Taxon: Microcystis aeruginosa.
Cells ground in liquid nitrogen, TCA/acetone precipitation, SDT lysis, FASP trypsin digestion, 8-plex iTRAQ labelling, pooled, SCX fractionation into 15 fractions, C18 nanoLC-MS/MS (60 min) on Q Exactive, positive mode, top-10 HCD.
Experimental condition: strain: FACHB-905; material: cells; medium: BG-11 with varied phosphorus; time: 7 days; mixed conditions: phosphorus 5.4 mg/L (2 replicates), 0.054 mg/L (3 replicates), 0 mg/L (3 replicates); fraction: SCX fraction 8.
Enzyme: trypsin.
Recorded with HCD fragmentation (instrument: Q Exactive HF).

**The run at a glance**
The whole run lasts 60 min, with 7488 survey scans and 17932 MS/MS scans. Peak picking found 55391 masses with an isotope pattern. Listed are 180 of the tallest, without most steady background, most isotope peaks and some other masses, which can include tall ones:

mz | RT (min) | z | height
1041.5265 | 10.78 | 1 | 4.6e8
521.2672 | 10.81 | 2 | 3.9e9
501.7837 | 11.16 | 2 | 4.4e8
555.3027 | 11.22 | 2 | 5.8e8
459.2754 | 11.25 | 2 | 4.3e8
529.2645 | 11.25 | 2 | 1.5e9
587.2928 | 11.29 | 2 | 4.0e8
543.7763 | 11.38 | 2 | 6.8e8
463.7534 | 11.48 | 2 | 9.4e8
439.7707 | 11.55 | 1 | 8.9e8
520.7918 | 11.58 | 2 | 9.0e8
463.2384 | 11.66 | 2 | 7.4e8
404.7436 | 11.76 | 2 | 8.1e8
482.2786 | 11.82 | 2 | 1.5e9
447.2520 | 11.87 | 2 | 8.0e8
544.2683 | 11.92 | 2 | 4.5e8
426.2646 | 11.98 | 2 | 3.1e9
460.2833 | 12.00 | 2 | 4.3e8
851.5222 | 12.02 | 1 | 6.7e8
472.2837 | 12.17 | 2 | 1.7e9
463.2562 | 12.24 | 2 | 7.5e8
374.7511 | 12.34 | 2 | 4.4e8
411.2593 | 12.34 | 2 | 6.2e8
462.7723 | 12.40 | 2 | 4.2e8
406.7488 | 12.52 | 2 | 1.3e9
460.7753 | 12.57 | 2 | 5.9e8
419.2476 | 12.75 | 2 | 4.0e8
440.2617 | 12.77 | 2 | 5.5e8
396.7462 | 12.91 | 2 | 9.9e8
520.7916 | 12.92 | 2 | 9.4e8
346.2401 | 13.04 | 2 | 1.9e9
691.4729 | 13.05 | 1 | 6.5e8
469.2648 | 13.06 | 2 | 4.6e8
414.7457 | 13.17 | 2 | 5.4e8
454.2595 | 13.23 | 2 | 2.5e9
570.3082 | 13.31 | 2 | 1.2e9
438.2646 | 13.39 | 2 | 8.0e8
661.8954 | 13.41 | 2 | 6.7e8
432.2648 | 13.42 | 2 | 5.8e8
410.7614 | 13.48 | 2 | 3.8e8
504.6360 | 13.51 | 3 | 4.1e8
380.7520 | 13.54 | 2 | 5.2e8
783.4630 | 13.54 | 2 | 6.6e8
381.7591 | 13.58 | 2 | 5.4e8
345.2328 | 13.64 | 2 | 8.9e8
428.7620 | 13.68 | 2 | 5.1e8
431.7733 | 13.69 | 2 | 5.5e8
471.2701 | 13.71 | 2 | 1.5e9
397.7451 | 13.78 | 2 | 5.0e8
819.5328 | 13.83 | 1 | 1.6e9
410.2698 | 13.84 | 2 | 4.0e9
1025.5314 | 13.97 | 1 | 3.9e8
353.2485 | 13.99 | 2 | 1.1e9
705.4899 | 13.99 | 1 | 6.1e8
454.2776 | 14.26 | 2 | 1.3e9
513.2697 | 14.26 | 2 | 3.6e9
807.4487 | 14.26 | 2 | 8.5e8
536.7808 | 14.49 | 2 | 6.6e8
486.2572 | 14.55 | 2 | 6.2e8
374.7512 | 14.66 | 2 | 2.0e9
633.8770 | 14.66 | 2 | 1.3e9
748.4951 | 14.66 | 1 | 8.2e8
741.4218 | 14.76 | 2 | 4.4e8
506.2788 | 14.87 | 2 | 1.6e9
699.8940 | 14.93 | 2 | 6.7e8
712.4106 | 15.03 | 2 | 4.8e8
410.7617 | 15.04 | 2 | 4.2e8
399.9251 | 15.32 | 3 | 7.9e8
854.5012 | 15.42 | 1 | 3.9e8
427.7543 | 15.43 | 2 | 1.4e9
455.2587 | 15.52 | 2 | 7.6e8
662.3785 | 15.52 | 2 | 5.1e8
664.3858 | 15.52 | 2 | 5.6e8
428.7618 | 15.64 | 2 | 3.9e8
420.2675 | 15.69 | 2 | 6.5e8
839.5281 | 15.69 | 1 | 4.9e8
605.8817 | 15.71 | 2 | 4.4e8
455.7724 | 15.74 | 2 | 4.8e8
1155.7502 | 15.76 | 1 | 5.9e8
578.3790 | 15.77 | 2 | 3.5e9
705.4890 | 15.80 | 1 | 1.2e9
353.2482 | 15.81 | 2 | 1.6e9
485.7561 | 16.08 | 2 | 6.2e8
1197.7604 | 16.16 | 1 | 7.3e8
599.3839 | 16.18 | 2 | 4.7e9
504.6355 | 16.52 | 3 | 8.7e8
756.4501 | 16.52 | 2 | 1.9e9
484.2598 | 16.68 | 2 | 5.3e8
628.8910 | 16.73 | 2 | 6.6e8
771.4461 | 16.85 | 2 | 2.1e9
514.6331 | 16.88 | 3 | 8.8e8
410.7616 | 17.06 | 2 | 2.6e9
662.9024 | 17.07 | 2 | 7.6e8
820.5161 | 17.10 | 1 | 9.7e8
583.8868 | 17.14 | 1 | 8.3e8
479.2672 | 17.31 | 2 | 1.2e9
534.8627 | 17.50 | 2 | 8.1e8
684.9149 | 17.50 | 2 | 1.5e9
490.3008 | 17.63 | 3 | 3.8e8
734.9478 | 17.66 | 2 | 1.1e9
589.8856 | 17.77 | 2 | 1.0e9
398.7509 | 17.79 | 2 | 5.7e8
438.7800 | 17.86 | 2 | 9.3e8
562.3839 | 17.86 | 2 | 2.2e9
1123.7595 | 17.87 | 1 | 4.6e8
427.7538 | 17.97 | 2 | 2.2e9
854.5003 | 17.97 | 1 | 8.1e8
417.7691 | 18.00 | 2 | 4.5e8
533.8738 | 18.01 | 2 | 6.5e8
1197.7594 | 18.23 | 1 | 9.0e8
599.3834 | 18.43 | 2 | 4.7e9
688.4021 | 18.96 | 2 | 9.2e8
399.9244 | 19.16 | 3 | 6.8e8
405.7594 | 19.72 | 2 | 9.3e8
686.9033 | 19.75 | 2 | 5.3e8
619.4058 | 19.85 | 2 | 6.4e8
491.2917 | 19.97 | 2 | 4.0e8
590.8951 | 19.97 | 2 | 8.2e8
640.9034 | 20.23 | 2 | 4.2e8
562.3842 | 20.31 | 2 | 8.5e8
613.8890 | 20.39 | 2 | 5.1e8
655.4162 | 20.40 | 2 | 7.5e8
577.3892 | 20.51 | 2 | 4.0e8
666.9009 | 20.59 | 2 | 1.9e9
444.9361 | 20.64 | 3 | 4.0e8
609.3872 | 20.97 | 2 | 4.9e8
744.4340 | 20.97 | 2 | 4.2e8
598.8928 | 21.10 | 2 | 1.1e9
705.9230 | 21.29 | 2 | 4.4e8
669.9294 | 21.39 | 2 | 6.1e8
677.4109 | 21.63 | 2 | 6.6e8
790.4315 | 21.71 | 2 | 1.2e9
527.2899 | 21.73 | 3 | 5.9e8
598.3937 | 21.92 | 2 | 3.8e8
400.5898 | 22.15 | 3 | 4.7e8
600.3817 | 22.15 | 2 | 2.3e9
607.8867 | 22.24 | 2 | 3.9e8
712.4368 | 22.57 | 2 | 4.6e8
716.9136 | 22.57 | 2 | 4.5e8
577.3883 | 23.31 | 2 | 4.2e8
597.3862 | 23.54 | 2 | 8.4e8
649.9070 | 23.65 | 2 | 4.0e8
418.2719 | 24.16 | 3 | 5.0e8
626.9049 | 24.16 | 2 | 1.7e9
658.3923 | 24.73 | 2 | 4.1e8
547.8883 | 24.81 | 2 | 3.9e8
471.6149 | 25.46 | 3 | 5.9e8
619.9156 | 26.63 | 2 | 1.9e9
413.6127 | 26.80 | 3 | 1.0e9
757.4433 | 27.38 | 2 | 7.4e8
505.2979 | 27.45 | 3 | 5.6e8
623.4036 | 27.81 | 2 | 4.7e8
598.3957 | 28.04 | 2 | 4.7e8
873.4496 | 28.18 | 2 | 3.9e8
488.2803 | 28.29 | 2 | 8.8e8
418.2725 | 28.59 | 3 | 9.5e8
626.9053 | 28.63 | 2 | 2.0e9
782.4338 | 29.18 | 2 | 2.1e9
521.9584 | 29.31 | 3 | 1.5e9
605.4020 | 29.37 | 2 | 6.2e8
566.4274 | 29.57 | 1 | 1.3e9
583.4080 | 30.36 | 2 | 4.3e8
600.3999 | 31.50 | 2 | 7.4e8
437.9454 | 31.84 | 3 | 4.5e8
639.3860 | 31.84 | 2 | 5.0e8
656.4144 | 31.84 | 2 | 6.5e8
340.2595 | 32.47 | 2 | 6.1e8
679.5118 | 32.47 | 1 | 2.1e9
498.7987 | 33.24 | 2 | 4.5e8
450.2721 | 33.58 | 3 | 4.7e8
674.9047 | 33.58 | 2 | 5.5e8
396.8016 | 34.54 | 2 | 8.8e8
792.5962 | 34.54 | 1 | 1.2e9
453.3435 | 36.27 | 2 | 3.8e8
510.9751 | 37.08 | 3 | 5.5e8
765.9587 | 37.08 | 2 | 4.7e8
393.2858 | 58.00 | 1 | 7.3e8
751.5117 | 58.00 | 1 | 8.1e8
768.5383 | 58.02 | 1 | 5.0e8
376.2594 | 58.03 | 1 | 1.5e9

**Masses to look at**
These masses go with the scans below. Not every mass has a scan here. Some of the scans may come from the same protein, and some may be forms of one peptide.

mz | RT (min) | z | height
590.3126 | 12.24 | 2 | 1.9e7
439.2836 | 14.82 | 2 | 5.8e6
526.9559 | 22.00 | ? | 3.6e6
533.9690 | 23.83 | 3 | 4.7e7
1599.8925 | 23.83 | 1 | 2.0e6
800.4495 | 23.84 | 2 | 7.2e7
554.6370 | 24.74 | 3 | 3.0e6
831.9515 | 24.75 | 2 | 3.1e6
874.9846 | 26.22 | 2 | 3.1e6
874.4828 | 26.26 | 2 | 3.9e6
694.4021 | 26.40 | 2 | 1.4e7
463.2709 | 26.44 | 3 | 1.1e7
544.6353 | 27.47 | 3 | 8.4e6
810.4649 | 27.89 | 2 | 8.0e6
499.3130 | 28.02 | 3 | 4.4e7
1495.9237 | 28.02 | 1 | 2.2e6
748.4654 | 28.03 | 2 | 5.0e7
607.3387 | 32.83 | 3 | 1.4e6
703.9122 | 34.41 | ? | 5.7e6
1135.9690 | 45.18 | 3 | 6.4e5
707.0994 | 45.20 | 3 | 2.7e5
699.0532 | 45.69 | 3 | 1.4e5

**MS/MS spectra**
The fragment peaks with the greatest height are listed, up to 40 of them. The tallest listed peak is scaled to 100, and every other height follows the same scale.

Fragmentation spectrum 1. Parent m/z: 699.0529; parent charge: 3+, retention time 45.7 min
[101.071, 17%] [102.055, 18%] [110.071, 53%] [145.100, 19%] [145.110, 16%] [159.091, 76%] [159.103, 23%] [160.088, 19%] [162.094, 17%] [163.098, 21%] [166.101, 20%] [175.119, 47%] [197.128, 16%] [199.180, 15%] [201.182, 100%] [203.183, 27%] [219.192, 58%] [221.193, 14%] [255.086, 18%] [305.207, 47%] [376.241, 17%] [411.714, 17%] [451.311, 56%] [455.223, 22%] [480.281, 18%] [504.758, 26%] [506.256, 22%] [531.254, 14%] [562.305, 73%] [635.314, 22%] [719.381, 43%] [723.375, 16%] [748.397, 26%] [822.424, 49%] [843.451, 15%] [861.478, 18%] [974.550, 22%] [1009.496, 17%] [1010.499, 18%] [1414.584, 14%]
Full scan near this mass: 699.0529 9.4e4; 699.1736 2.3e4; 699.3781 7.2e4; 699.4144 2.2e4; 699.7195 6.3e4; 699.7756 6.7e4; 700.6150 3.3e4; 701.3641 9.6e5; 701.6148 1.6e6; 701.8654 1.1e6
Putative peptide: [+304.2054]-EQPYWLLLLSQGSTR
How sure: 95%
Protein: Methyl-accepting chemotaxis protein (MAE_08230, B0JQI6)
What each peak is:
m/z 101.071: Q immonium
m/z 102.055: E immonium
m/z 159.091: W immonium
m/z 175.119: y(1)
m/z 531.254: y(5)-NH3
m/z 562.305: b(2)
m/z 635.314: y(6)
m/z 748.397: y(7)
m/z 822.424: b(4)
m/z 861.478: y(8)
m/z 974.550: y(9)

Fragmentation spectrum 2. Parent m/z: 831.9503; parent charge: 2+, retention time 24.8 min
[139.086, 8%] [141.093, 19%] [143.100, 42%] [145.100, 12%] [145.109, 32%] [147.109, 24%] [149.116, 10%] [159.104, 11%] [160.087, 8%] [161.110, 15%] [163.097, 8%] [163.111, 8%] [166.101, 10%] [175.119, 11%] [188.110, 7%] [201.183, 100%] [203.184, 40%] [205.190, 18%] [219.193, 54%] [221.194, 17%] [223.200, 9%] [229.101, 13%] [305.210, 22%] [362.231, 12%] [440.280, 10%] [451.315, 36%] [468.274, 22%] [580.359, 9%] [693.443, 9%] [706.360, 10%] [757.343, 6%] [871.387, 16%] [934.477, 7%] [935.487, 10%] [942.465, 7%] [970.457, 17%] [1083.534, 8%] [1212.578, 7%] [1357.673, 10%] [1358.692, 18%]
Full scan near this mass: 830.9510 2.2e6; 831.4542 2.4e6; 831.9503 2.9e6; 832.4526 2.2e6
Putative peptide: [+304.2054]-GSQELDFEK[+304.2054] via the M+2 peak
How sure: 85%
Other possibilities: none of these (15%)
Protein: Extracellular solute-binding protein (MAE_05240, B0JP35)
What each peak is:
m/z 305.210: cleaved tag
m/z 362.231: b(1)
m/z 451.315: y(1)
m/z 580.359: y(2)
m/z 706.360: b(4)
m/z 934.477: b(6)
m/z 935.487: b(6) isotope

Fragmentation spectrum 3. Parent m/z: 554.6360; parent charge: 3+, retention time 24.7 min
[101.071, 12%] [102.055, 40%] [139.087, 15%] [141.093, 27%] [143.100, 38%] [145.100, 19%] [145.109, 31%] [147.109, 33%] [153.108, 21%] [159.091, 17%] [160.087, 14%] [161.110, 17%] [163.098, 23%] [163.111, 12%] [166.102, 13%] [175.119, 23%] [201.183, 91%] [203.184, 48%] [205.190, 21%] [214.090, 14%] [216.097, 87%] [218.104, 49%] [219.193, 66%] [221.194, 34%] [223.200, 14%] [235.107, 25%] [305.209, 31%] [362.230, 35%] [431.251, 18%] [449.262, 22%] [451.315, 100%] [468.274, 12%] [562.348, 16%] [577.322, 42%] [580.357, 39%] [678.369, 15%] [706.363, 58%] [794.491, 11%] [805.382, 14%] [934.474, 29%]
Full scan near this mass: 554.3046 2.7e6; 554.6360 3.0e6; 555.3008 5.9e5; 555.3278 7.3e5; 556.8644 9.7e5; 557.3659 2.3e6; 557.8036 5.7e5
Putative peptide: [+304.2054]-GSQELDFEK[+304.2054] via the M+1 peak
How sure: 99%
Protein: Extracellular solute-binding protein (MAE_05240, B0JP35)
What each peak is:
m/z 101.071: Q immonium
m/z 102.055: E immonium
m/z 305.209: cleaved tag
m/z 362.230: b(1)
m/z 431.251: b(2)-H2O
m/z 449.262: b(2)
m/z 451.315: y(1)
m/z 562.348: y(2)-H2O
m/z 577.322: b(3)
m/z 580.357: y(2)
m/z 678.369: a(4)
m/z 706.363: b(4)
m/z 934.474: b(6)

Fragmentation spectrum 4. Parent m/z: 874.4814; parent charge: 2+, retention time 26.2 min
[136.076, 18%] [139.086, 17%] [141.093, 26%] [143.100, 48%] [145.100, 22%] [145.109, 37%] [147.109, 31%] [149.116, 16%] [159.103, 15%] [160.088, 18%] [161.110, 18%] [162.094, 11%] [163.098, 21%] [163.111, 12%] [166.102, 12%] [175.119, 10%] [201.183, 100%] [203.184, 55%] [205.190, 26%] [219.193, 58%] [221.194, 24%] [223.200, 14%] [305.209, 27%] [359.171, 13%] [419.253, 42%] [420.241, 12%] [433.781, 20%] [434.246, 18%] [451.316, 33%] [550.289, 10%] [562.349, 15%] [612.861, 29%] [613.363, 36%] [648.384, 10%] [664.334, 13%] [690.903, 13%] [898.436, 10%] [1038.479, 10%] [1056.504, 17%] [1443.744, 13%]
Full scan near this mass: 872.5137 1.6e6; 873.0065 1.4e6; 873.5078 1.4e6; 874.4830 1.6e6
Putative peptide: [+304.2054]-NMNSFSAIQK[+304.2054]
How sure: 99%
Protein: Aspartyl/glutamyl-tRNA(Asn/Gln) amidotransferase subunit B (gatB, B0JN51)
What each peak is:
m/z 305.209: cleaved tag
m/z 419.253: b(1)
m/z 451.316: y(1)
m/z 550.289: b(2)
m/z 562.349: y(2)-NH3
m/z 664.334: b(3)
m/z 898.436: b(5)
m/z 1056.504: b(7)

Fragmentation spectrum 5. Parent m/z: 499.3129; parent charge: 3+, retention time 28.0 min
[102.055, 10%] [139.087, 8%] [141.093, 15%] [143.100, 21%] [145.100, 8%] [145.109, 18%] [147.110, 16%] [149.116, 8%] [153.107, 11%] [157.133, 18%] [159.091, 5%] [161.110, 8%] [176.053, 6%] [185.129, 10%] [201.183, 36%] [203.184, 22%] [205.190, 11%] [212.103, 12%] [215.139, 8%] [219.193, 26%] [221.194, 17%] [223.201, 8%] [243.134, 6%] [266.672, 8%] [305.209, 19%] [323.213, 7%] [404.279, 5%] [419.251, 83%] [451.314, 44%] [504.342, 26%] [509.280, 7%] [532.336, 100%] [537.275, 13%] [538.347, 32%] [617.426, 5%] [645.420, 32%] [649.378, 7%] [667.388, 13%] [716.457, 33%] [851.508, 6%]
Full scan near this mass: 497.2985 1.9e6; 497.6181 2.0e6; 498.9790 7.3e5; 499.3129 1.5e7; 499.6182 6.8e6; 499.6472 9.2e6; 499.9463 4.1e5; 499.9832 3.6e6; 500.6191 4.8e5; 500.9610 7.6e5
Putative peptide: [+304.2054]-NLIALESK[+304.2054]
How sure: 99%
Protein: Plasma membrane protein (MAE_61940, B0JKG2)
What each peak is:
m/z 102.055: E immonium
m/z 157.133: int IA-CO
m/z 185.129: int IA
m/z 215.139: int LE-CO
m/z 243.134: int LE
m/z 305.209: cleaved tag
m/z 419.251: b(1)
m/z 451.314: y(1)
m/z 504.342: a(2)
m/z 532.336: b(2)
m/z 538.347: y(2)
m/z 617.426: a(3)
m/z 645.420: b(3)
m/z 649.378: y(3)-H2O
m/z 667.388: y(3)
m/z 716.457: b(4)
m/z 851.508: y(5)

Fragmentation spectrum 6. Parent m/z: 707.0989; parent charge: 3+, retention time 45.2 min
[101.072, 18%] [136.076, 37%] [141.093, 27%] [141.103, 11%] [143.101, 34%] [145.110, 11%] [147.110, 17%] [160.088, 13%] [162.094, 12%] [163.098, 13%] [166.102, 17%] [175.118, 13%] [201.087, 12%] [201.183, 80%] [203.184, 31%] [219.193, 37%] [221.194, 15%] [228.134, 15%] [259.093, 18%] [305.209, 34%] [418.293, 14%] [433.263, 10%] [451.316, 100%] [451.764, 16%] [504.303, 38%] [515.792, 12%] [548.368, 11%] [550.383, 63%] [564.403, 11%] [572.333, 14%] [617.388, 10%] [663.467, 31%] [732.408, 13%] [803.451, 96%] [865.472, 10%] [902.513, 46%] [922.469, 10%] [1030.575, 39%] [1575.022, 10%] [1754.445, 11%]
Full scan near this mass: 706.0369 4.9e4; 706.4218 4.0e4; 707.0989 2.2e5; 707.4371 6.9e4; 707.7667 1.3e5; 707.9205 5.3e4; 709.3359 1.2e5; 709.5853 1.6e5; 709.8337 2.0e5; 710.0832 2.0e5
Putative peptide: [+304.2054]-GAALN[+0.9840]AVQIAELLVK[+304.2054]
How sure: 99%
Protein: Aspartate-semialdehyde dehydrogenase (asd, B0JL92)
What each peak is:
m/z 101.072: Q immonium
m/z 201.087: int AE
m/z 228.134: int VQ
m/z 305.209: cleaved tag
m/z 433.263: b(2)
m/z 451.316: y(1)
m/z 504.303: b(3)
m/z 550.383: y(2)
m/z 617.388: b(4)
m/z 663.467: y(3)
m/z 732.408: b(5)
m/z 803.451: b(6)
m/z 902.513: b(7)
m/z 1030.575: b(8)

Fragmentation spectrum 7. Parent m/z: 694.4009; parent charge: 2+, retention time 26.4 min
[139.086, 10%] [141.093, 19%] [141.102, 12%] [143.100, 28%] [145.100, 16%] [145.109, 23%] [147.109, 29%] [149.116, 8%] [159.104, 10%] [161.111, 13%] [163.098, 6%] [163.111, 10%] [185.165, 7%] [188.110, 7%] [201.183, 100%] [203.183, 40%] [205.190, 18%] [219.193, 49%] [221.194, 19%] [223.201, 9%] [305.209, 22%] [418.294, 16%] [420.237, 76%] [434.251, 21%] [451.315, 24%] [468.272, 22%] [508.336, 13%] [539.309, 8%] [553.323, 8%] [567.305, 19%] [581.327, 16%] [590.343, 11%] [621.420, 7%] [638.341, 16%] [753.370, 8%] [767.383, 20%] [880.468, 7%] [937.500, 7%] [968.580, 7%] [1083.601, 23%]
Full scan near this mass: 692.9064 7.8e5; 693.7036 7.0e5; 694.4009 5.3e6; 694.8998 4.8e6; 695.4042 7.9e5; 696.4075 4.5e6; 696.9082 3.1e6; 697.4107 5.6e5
Putative peptide: [+304.2054]-DFAELGK[+304.2054]
How sure: 95%
Protein: Transposase (MAE_28440, B0JJM4)
What each peak is:
m/z 305.209: cleaved tag
m/z 420.237: b(1)
m/z 451.315: y(1)
m/z 508.336: y(2)
m/z 539.309: a(2)
m/z 567.305: b(2)
m/z 621.420: y(3)
m/z 638.341: b(3)
m/z 767.383: b(4)
m/z 880.468: b(5)

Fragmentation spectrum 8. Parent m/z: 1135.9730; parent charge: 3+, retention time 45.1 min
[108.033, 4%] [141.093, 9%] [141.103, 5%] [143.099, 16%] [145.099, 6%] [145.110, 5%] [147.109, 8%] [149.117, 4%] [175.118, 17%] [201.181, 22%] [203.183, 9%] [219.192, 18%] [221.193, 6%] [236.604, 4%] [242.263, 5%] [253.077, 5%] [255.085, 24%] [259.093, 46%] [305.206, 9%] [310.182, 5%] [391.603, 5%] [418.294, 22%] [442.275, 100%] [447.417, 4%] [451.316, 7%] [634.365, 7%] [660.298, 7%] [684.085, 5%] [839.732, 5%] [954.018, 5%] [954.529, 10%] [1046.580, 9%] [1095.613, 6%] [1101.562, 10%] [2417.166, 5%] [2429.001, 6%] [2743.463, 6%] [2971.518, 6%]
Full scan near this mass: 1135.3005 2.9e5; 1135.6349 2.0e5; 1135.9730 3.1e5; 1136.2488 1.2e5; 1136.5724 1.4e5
Putative peptide: [+304.2054]-ITDSPLDLEK[+304.2054]ADAIVLPGVGSFDPAVR via the M+2 peak
How sure: 90%
Protein: Imidazole glycerol phosphate synthase subunit HisH (hisH, B0JFQ9)
What each peak is:
m/z 175.118: y(1)
m/z 418.294: b(1)
m/z 442.275: y(4)
m/z 634.365: b(3)
m/z 954.018: b(12)++
m/z 1046.580: b(7)
m/z 1095.613: b(15)++
m/z 1101.562: y(11)

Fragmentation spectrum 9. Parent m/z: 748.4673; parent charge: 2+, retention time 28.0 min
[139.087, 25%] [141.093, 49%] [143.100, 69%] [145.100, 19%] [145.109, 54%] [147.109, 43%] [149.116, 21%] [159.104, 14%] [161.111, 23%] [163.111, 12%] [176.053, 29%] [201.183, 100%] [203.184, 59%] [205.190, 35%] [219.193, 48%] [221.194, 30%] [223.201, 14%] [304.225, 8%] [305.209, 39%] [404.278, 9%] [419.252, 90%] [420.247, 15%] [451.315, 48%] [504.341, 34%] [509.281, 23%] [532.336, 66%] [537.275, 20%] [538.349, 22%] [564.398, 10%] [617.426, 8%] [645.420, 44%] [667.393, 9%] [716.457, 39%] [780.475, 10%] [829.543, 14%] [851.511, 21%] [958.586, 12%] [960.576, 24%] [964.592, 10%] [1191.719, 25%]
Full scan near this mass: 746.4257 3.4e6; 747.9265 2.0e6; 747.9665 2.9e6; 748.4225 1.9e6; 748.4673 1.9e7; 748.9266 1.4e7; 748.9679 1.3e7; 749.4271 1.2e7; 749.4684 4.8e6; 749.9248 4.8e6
The same neutral mass as scan 5, at another charge and at about the same time. The peaks in common include scan 5's b(1), b(2), b(3), b(4), y(1), y(2), y(3) and y(5).
Putative peptide: [+304.2054]-NLIALESK[+304.2054]
How sure: 99%
Protein: Plasma membrane protein (MAE_61940, B0JKG2)
What each peak is:
m/z 305.209: cleaved tag
m/z 419.252: b(1)
m/z 451.315: y(1)
m/z 504.341: a(2)
m/z 532.336: b(2)
m/z 538.349: y(2)
m/z 617.426: a(3)
m/z 645.420: b(3)
m/z 667.393: y(3)
m/z 716.457: b(4)
m/z 780.475: y(4)
m/z 829.543: b(5)
m/z 851.511: y(5)
m/z 958.586: b(6)
m/z 964.592: y(6)

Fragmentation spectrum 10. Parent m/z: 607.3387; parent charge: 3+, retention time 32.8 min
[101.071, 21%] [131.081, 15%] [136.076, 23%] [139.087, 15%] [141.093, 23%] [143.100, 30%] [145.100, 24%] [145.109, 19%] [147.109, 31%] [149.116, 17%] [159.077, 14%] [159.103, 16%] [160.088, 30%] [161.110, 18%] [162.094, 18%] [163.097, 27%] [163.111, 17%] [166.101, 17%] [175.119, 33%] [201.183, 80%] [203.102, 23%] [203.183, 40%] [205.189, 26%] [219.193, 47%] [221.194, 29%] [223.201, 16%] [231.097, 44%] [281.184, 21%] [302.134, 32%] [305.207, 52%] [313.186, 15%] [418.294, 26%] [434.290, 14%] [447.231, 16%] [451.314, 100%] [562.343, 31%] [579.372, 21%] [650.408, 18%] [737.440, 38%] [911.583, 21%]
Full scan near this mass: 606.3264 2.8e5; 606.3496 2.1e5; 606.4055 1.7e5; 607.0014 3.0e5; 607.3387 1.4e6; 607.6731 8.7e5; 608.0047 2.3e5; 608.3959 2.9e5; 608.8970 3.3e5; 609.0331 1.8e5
Putative peptide: TEALQALDAAVSAQK[+304.2054]
How sure: 90%
Protein: Methyl-accepting chemotaxis protein (MAE_08230, B0JQI6)
What each peak is:
m/z 101.071: Q immonium
m/z 203.102: a(2)
m/z 231.097: b(2)
m/z 302.134: b(3)
m/z 313.186: int ALQ
m/z 434.290: y(1)-NH3
m/z 451.314: y(1)
m/z 562.343: y(2)-NH3
m/z 579.372: y(2)
m/z 650.408: y(3)
m/z 737.440: y(4)

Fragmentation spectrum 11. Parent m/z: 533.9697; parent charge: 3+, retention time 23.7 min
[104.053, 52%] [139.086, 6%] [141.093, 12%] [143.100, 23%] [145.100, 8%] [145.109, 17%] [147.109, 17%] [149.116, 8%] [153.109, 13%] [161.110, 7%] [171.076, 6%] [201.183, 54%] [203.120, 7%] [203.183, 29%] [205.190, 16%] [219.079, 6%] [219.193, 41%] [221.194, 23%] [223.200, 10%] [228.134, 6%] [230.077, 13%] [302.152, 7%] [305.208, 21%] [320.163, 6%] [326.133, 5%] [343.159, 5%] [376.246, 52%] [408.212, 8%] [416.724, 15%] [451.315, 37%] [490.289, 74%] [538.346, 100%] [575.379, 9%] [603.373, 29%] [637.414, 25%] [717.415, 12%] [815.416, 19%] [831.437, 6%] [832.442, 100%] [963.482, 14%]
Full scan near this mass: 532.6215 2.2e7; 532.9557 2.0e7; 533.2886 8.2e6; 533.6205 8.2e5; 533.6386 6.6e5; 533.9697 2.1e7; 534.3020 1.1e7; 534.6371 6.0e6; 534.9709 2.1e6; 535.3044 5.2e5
Putative peptide: [+304.2054]-ANLNDMVSK[+304.2054]
How sure: 99%
Protein: Plasma membrane protein (MAE_61940, B0JKG2)
What each peak is:
m/z 104.053: M immonium
m/z 228.134: int NL
m/z 230.077: int ND
m/z 305.208: cleaved tag
m/z 343.159: int LND
m/z 376.246: b(1)
m/z 451.315: y(1)
m/z 490.289: b(2)
m/z 538.346: y(2)
m/z 575.379: a(3)
m/z 603.373: b(3)
m/z 637.414: y(3)
m/z 717.415: b(4)
m/z 815.416: b(5)-NH3
m/z 832.442: b(5)
m/z 963.482: b(6)

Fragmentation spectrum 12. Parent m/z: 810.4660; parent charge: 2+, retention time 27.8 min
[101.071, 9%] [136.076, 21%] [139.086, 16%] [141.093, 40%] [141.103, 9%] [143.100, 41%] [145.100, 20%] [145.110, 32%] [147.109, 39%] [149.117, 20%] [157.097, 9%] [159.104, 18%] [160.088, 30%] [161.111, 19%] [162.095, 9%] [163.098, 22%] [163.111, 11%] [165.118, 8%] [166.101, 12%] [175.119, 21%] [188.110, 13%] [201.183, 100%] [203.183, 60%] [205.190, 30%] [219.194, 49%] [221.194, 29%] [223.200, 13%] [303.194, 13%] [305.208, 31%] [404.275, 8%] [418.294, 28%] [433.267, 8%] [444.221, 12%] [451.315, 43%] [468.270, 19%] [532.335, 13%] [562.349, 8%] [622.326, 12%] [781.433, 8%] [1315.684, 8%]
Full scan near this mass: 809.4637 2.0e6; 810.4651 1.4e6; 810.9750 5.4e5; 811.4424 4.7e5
Putative peptide: [+304.2054]-LNYQAFQK[+304.2054]
How sure: 35%
Other possibilities: none of these (65%)
Protein: PUA domain-containing protein (MAE_12070, B0JSY5), if the peptide is right
What each peak is:
m/z 101.071: Q immonium
m/z 136.076: Y immonium
m/z 418.294: b(1)
m/z 451.315: y(1)
m/z 532.335: b(2)
m/z 562.349: y(2)-NH3

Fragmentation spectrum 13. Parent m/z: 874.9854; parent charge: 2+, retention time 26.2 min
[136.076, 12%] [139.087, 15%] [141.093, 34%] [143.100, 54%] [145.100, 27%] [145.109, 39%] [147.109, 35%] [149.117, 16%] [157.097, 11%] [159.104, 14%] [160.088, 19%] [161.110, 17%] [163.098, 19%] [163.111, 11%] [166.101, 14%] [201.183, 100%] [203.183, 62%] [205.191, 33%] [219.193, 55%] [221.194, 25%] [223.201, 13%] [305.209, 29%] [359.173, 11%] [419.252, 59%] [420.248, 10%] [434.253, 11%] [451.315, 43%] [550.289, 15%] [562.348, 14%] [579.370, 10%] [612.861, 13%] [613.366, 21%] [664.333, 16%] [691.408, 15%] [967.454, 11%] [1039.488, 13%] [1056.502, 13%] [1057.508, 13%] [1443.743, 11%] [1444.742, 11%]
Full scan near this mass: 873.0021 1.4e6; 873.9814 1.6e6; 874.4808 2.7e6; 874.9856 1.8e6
Putative peptide: [+304.2054]-NMNSFSAIQK[+304.2054] via the M+1 peak
How sure: 99%
Protein: Aspartyl/glutamyl-tRNA(Asn/Gln) amidotransferase subunit B (gatB, B0JN51)
What each peak is:
m/z 305.209: cleaved tag
m/z 419.252: b(1)
m/z 451.315: y(1)
m/z 550.289: b(2)
m/z 562.348: y(2)-NH3
m/z 579.370: y(2)
m/z 664.333: b(3)
m/z 967.454: b(6)-H2O
m/z 1056.502: b(7)
m/z 1057.508: b(7) isotope

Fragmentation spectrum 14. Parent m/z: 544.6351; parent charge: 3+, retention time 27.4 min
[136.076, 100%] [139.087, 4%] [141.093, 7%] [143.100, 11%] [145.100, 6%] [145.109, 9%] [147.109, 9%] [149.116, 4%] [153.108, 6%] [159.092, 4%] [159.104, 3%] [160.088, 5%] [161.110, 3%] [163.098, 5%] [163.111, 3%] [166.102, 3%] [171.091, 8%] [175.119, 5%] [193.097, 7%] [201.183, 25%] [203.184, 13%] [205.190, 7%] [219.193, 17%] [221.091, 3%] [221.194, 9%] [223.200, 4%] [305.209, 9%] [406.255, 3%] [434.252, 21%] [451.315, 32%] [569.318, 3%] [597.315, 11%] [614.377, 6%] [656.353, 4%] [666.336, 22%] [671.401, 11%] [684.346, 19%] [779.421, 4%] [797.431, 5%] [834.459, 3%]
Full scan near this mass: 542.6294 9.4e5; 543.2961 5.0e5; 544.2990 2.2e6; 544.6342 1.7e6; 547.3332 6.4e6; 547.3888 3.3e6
Putative peptide: [+304.2054]-EYSIYGYK[+304.2054] via the M+1 peak
How sure: 99%
Protein: NAD-dependent epimerase/dehydratase (MAE_46430, B0JUL7)
What each peak is:
m/z 136.076: Y immonium
m/z 193.097: int YG-CO
m/z 221.091: int YG
m/z 305.209: cleaved tag
m/z 406.255: a(1)
m/z 434.252: b(1)
m/z 451.315: y(1)
m/z 569.318: a(2)
m/z 597.315: b(2)
m/z 614.377: y(2)
m/z 656.353: a(3)
m/z 666.336: b(3)-H2O
m/z 671.401: y(3)
m/z 684.346: b(3)
m/z 779.421: b(4)-H2O
m/z 797.431: b(4)
m/z 834.459: y(4)

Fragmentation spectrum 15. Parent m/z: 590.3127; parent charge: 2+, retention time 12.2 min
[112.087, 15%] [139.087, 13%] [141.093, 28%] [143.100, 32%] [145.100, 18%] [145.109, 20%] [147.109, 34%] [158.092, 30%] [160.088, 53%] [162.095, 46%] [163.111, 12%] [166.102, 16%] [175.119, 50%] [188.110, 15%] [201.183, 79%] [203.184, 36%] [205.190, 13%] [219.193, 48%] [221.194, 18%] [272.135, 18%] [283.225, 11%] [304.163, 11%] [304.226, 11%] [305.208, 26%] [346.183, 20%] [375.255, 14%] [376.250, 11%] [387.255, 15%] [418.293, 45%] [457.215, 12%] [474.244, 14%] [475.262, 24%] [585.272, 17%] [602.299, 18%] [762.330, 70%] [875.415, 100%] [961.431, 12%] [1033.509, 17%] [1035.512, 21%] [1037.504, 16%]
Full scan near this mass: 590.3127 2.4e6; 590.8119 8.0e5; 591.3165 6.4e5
Putative peptide: [+304.2054]-IC[+57.0215]QQGGGR
How sure: 95%
Protein: Histone deacetylase family protein (MAE_40050, B0JQV8)
What each peak is:
m/z 112.087: R-NH3 immonium
m/z 158.092: y(1)-NH3
m/z 175.119: y(1)
m/z 272.135: y(3)-NH3
m/z 346.183: y(4)
m/z 418.293: b(1)
m/z 457.215: y(5)-NH3
m/z 474.244: y(5)
m/z 585.272: y(6)-NH3
m/z 602.299: y(6)
m/z 762.330: y(7)

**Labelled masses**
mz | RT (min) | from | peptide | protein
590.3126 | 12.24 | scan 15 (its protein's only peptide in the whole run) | [+304.2054]-IC[+57.0215]QQGGGR | Histone deacetylase family protein (B0JQV8) (rests on one peptide)
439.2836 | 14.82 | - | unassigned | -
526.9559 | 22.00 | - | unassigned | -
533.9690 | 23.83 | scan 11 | [+304.2054]-ANLNDMVSK[+304.2054] | Plasma membrane protein (B0JKG2)
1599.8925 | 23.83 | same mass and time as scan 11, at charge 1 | [+304.2054]-ANLNDMVSK[+304.2054] | Plasma membrane protein (B0JKG2)
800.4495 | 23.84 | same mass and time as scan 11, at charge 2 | [+304.2054]-ANLNDMVSK[+304.2054] | Plasma membrane protein (B0JKG2)
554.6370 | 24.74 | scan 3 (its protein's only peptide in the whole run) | [+304.2054]-GSQELDFEK[+304.2054] via the M+1 peak | Extracellular solute-binding protein (B0JP35) (rests on one peptide)
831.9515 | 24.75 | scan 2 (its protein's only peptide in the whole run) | [+304.2054]-GSQELDFEK[+304.2054] via the M+2 peak | Extracellular solute-binding protein (B0JP35) (rests on one peptide)
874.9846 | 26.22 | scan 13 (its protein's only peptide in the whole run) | [+304.2054]-NMNSFSAIQK[+304.2054] via the M+1 peak | gatB (rests on one peptide)
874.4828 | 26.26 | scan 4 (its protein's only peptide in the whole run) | [+304.2054]-NMNSFSAIQK[+304.2054] | gatB (rests on one peptide)
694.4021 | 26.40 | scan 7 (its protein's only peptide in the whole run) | [+304.2054]-DFAELGK[+304.2054] | Transposase (B0JJM4) (rests on one peptide)
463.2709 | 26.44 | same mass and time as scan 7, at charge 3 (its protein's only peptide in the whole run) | [+304.2054]-DFAELGK[+304.2054] | Transposase (B0JJM4) (rests on one peptide)
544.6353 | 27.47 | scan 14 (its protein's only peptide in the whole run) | [+304.2054]-EYSIYGYK[+304.2054] via the M+1 peak | NAD-dependent epimerase/dehydratase (B0JUL7) (rests on one peptide)
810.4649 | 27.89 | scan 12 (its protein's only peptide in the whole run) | [+304.2054]-LNYQAFQK[+304.2054] (only a guess) | PUA domain-containing protein (B0JSY5), if the peptide is right (rests on one peptide)
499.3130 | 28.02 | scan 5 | [+304.2054]-NLIALESK[+304.2054] | Plasma membrane protein (B0JKG2)
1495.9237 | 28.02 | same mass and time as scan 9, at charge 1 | [+304.2054]-NLIALESK[+304.2054] | Plasma membrane protein (B0JKG2)
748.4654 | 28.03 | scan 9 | [+304.2054]-NLIALESK[+304.2054] | Plasma membrane protein (B0JKG2)
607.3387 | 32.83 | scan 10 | TEALQALDAAVSAQK[+304.2054] | Methyl-accepting chemotaxis protein (B0JQI6)
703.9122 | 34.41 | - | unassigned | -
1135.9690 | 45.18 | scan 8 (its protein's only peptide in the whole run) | [+304.2054]-ITDSPLDLEK[+304.2054]ADAIVLPGVGSFDPAVR via the M+2 peak | hisH (rests on one peptide)
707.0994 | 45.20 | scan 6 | [+304.2054]-GAALN[+0.9840]AVQIAELLVK[+304.2054] | asd
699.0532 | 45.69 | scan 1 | [+304.2054]-EQPYWLLLLSQGSTR | Methyl-accepting chemotaxis protein (B0JQI6)

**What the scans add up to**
- Scans 1 and 10: 2 peptides of Methyl-accepting chemotaxis protein (MAE_08230, B0JQI6). These scans cover residues 122-136 and 257-271 of its 359 residues.
- Scans 5, 9 and 11: 2 peptides of Plasma membrane protein (MAE_61940, B0JKG2). These scans cover residues 13-21 and 121-128 of its 257 residues.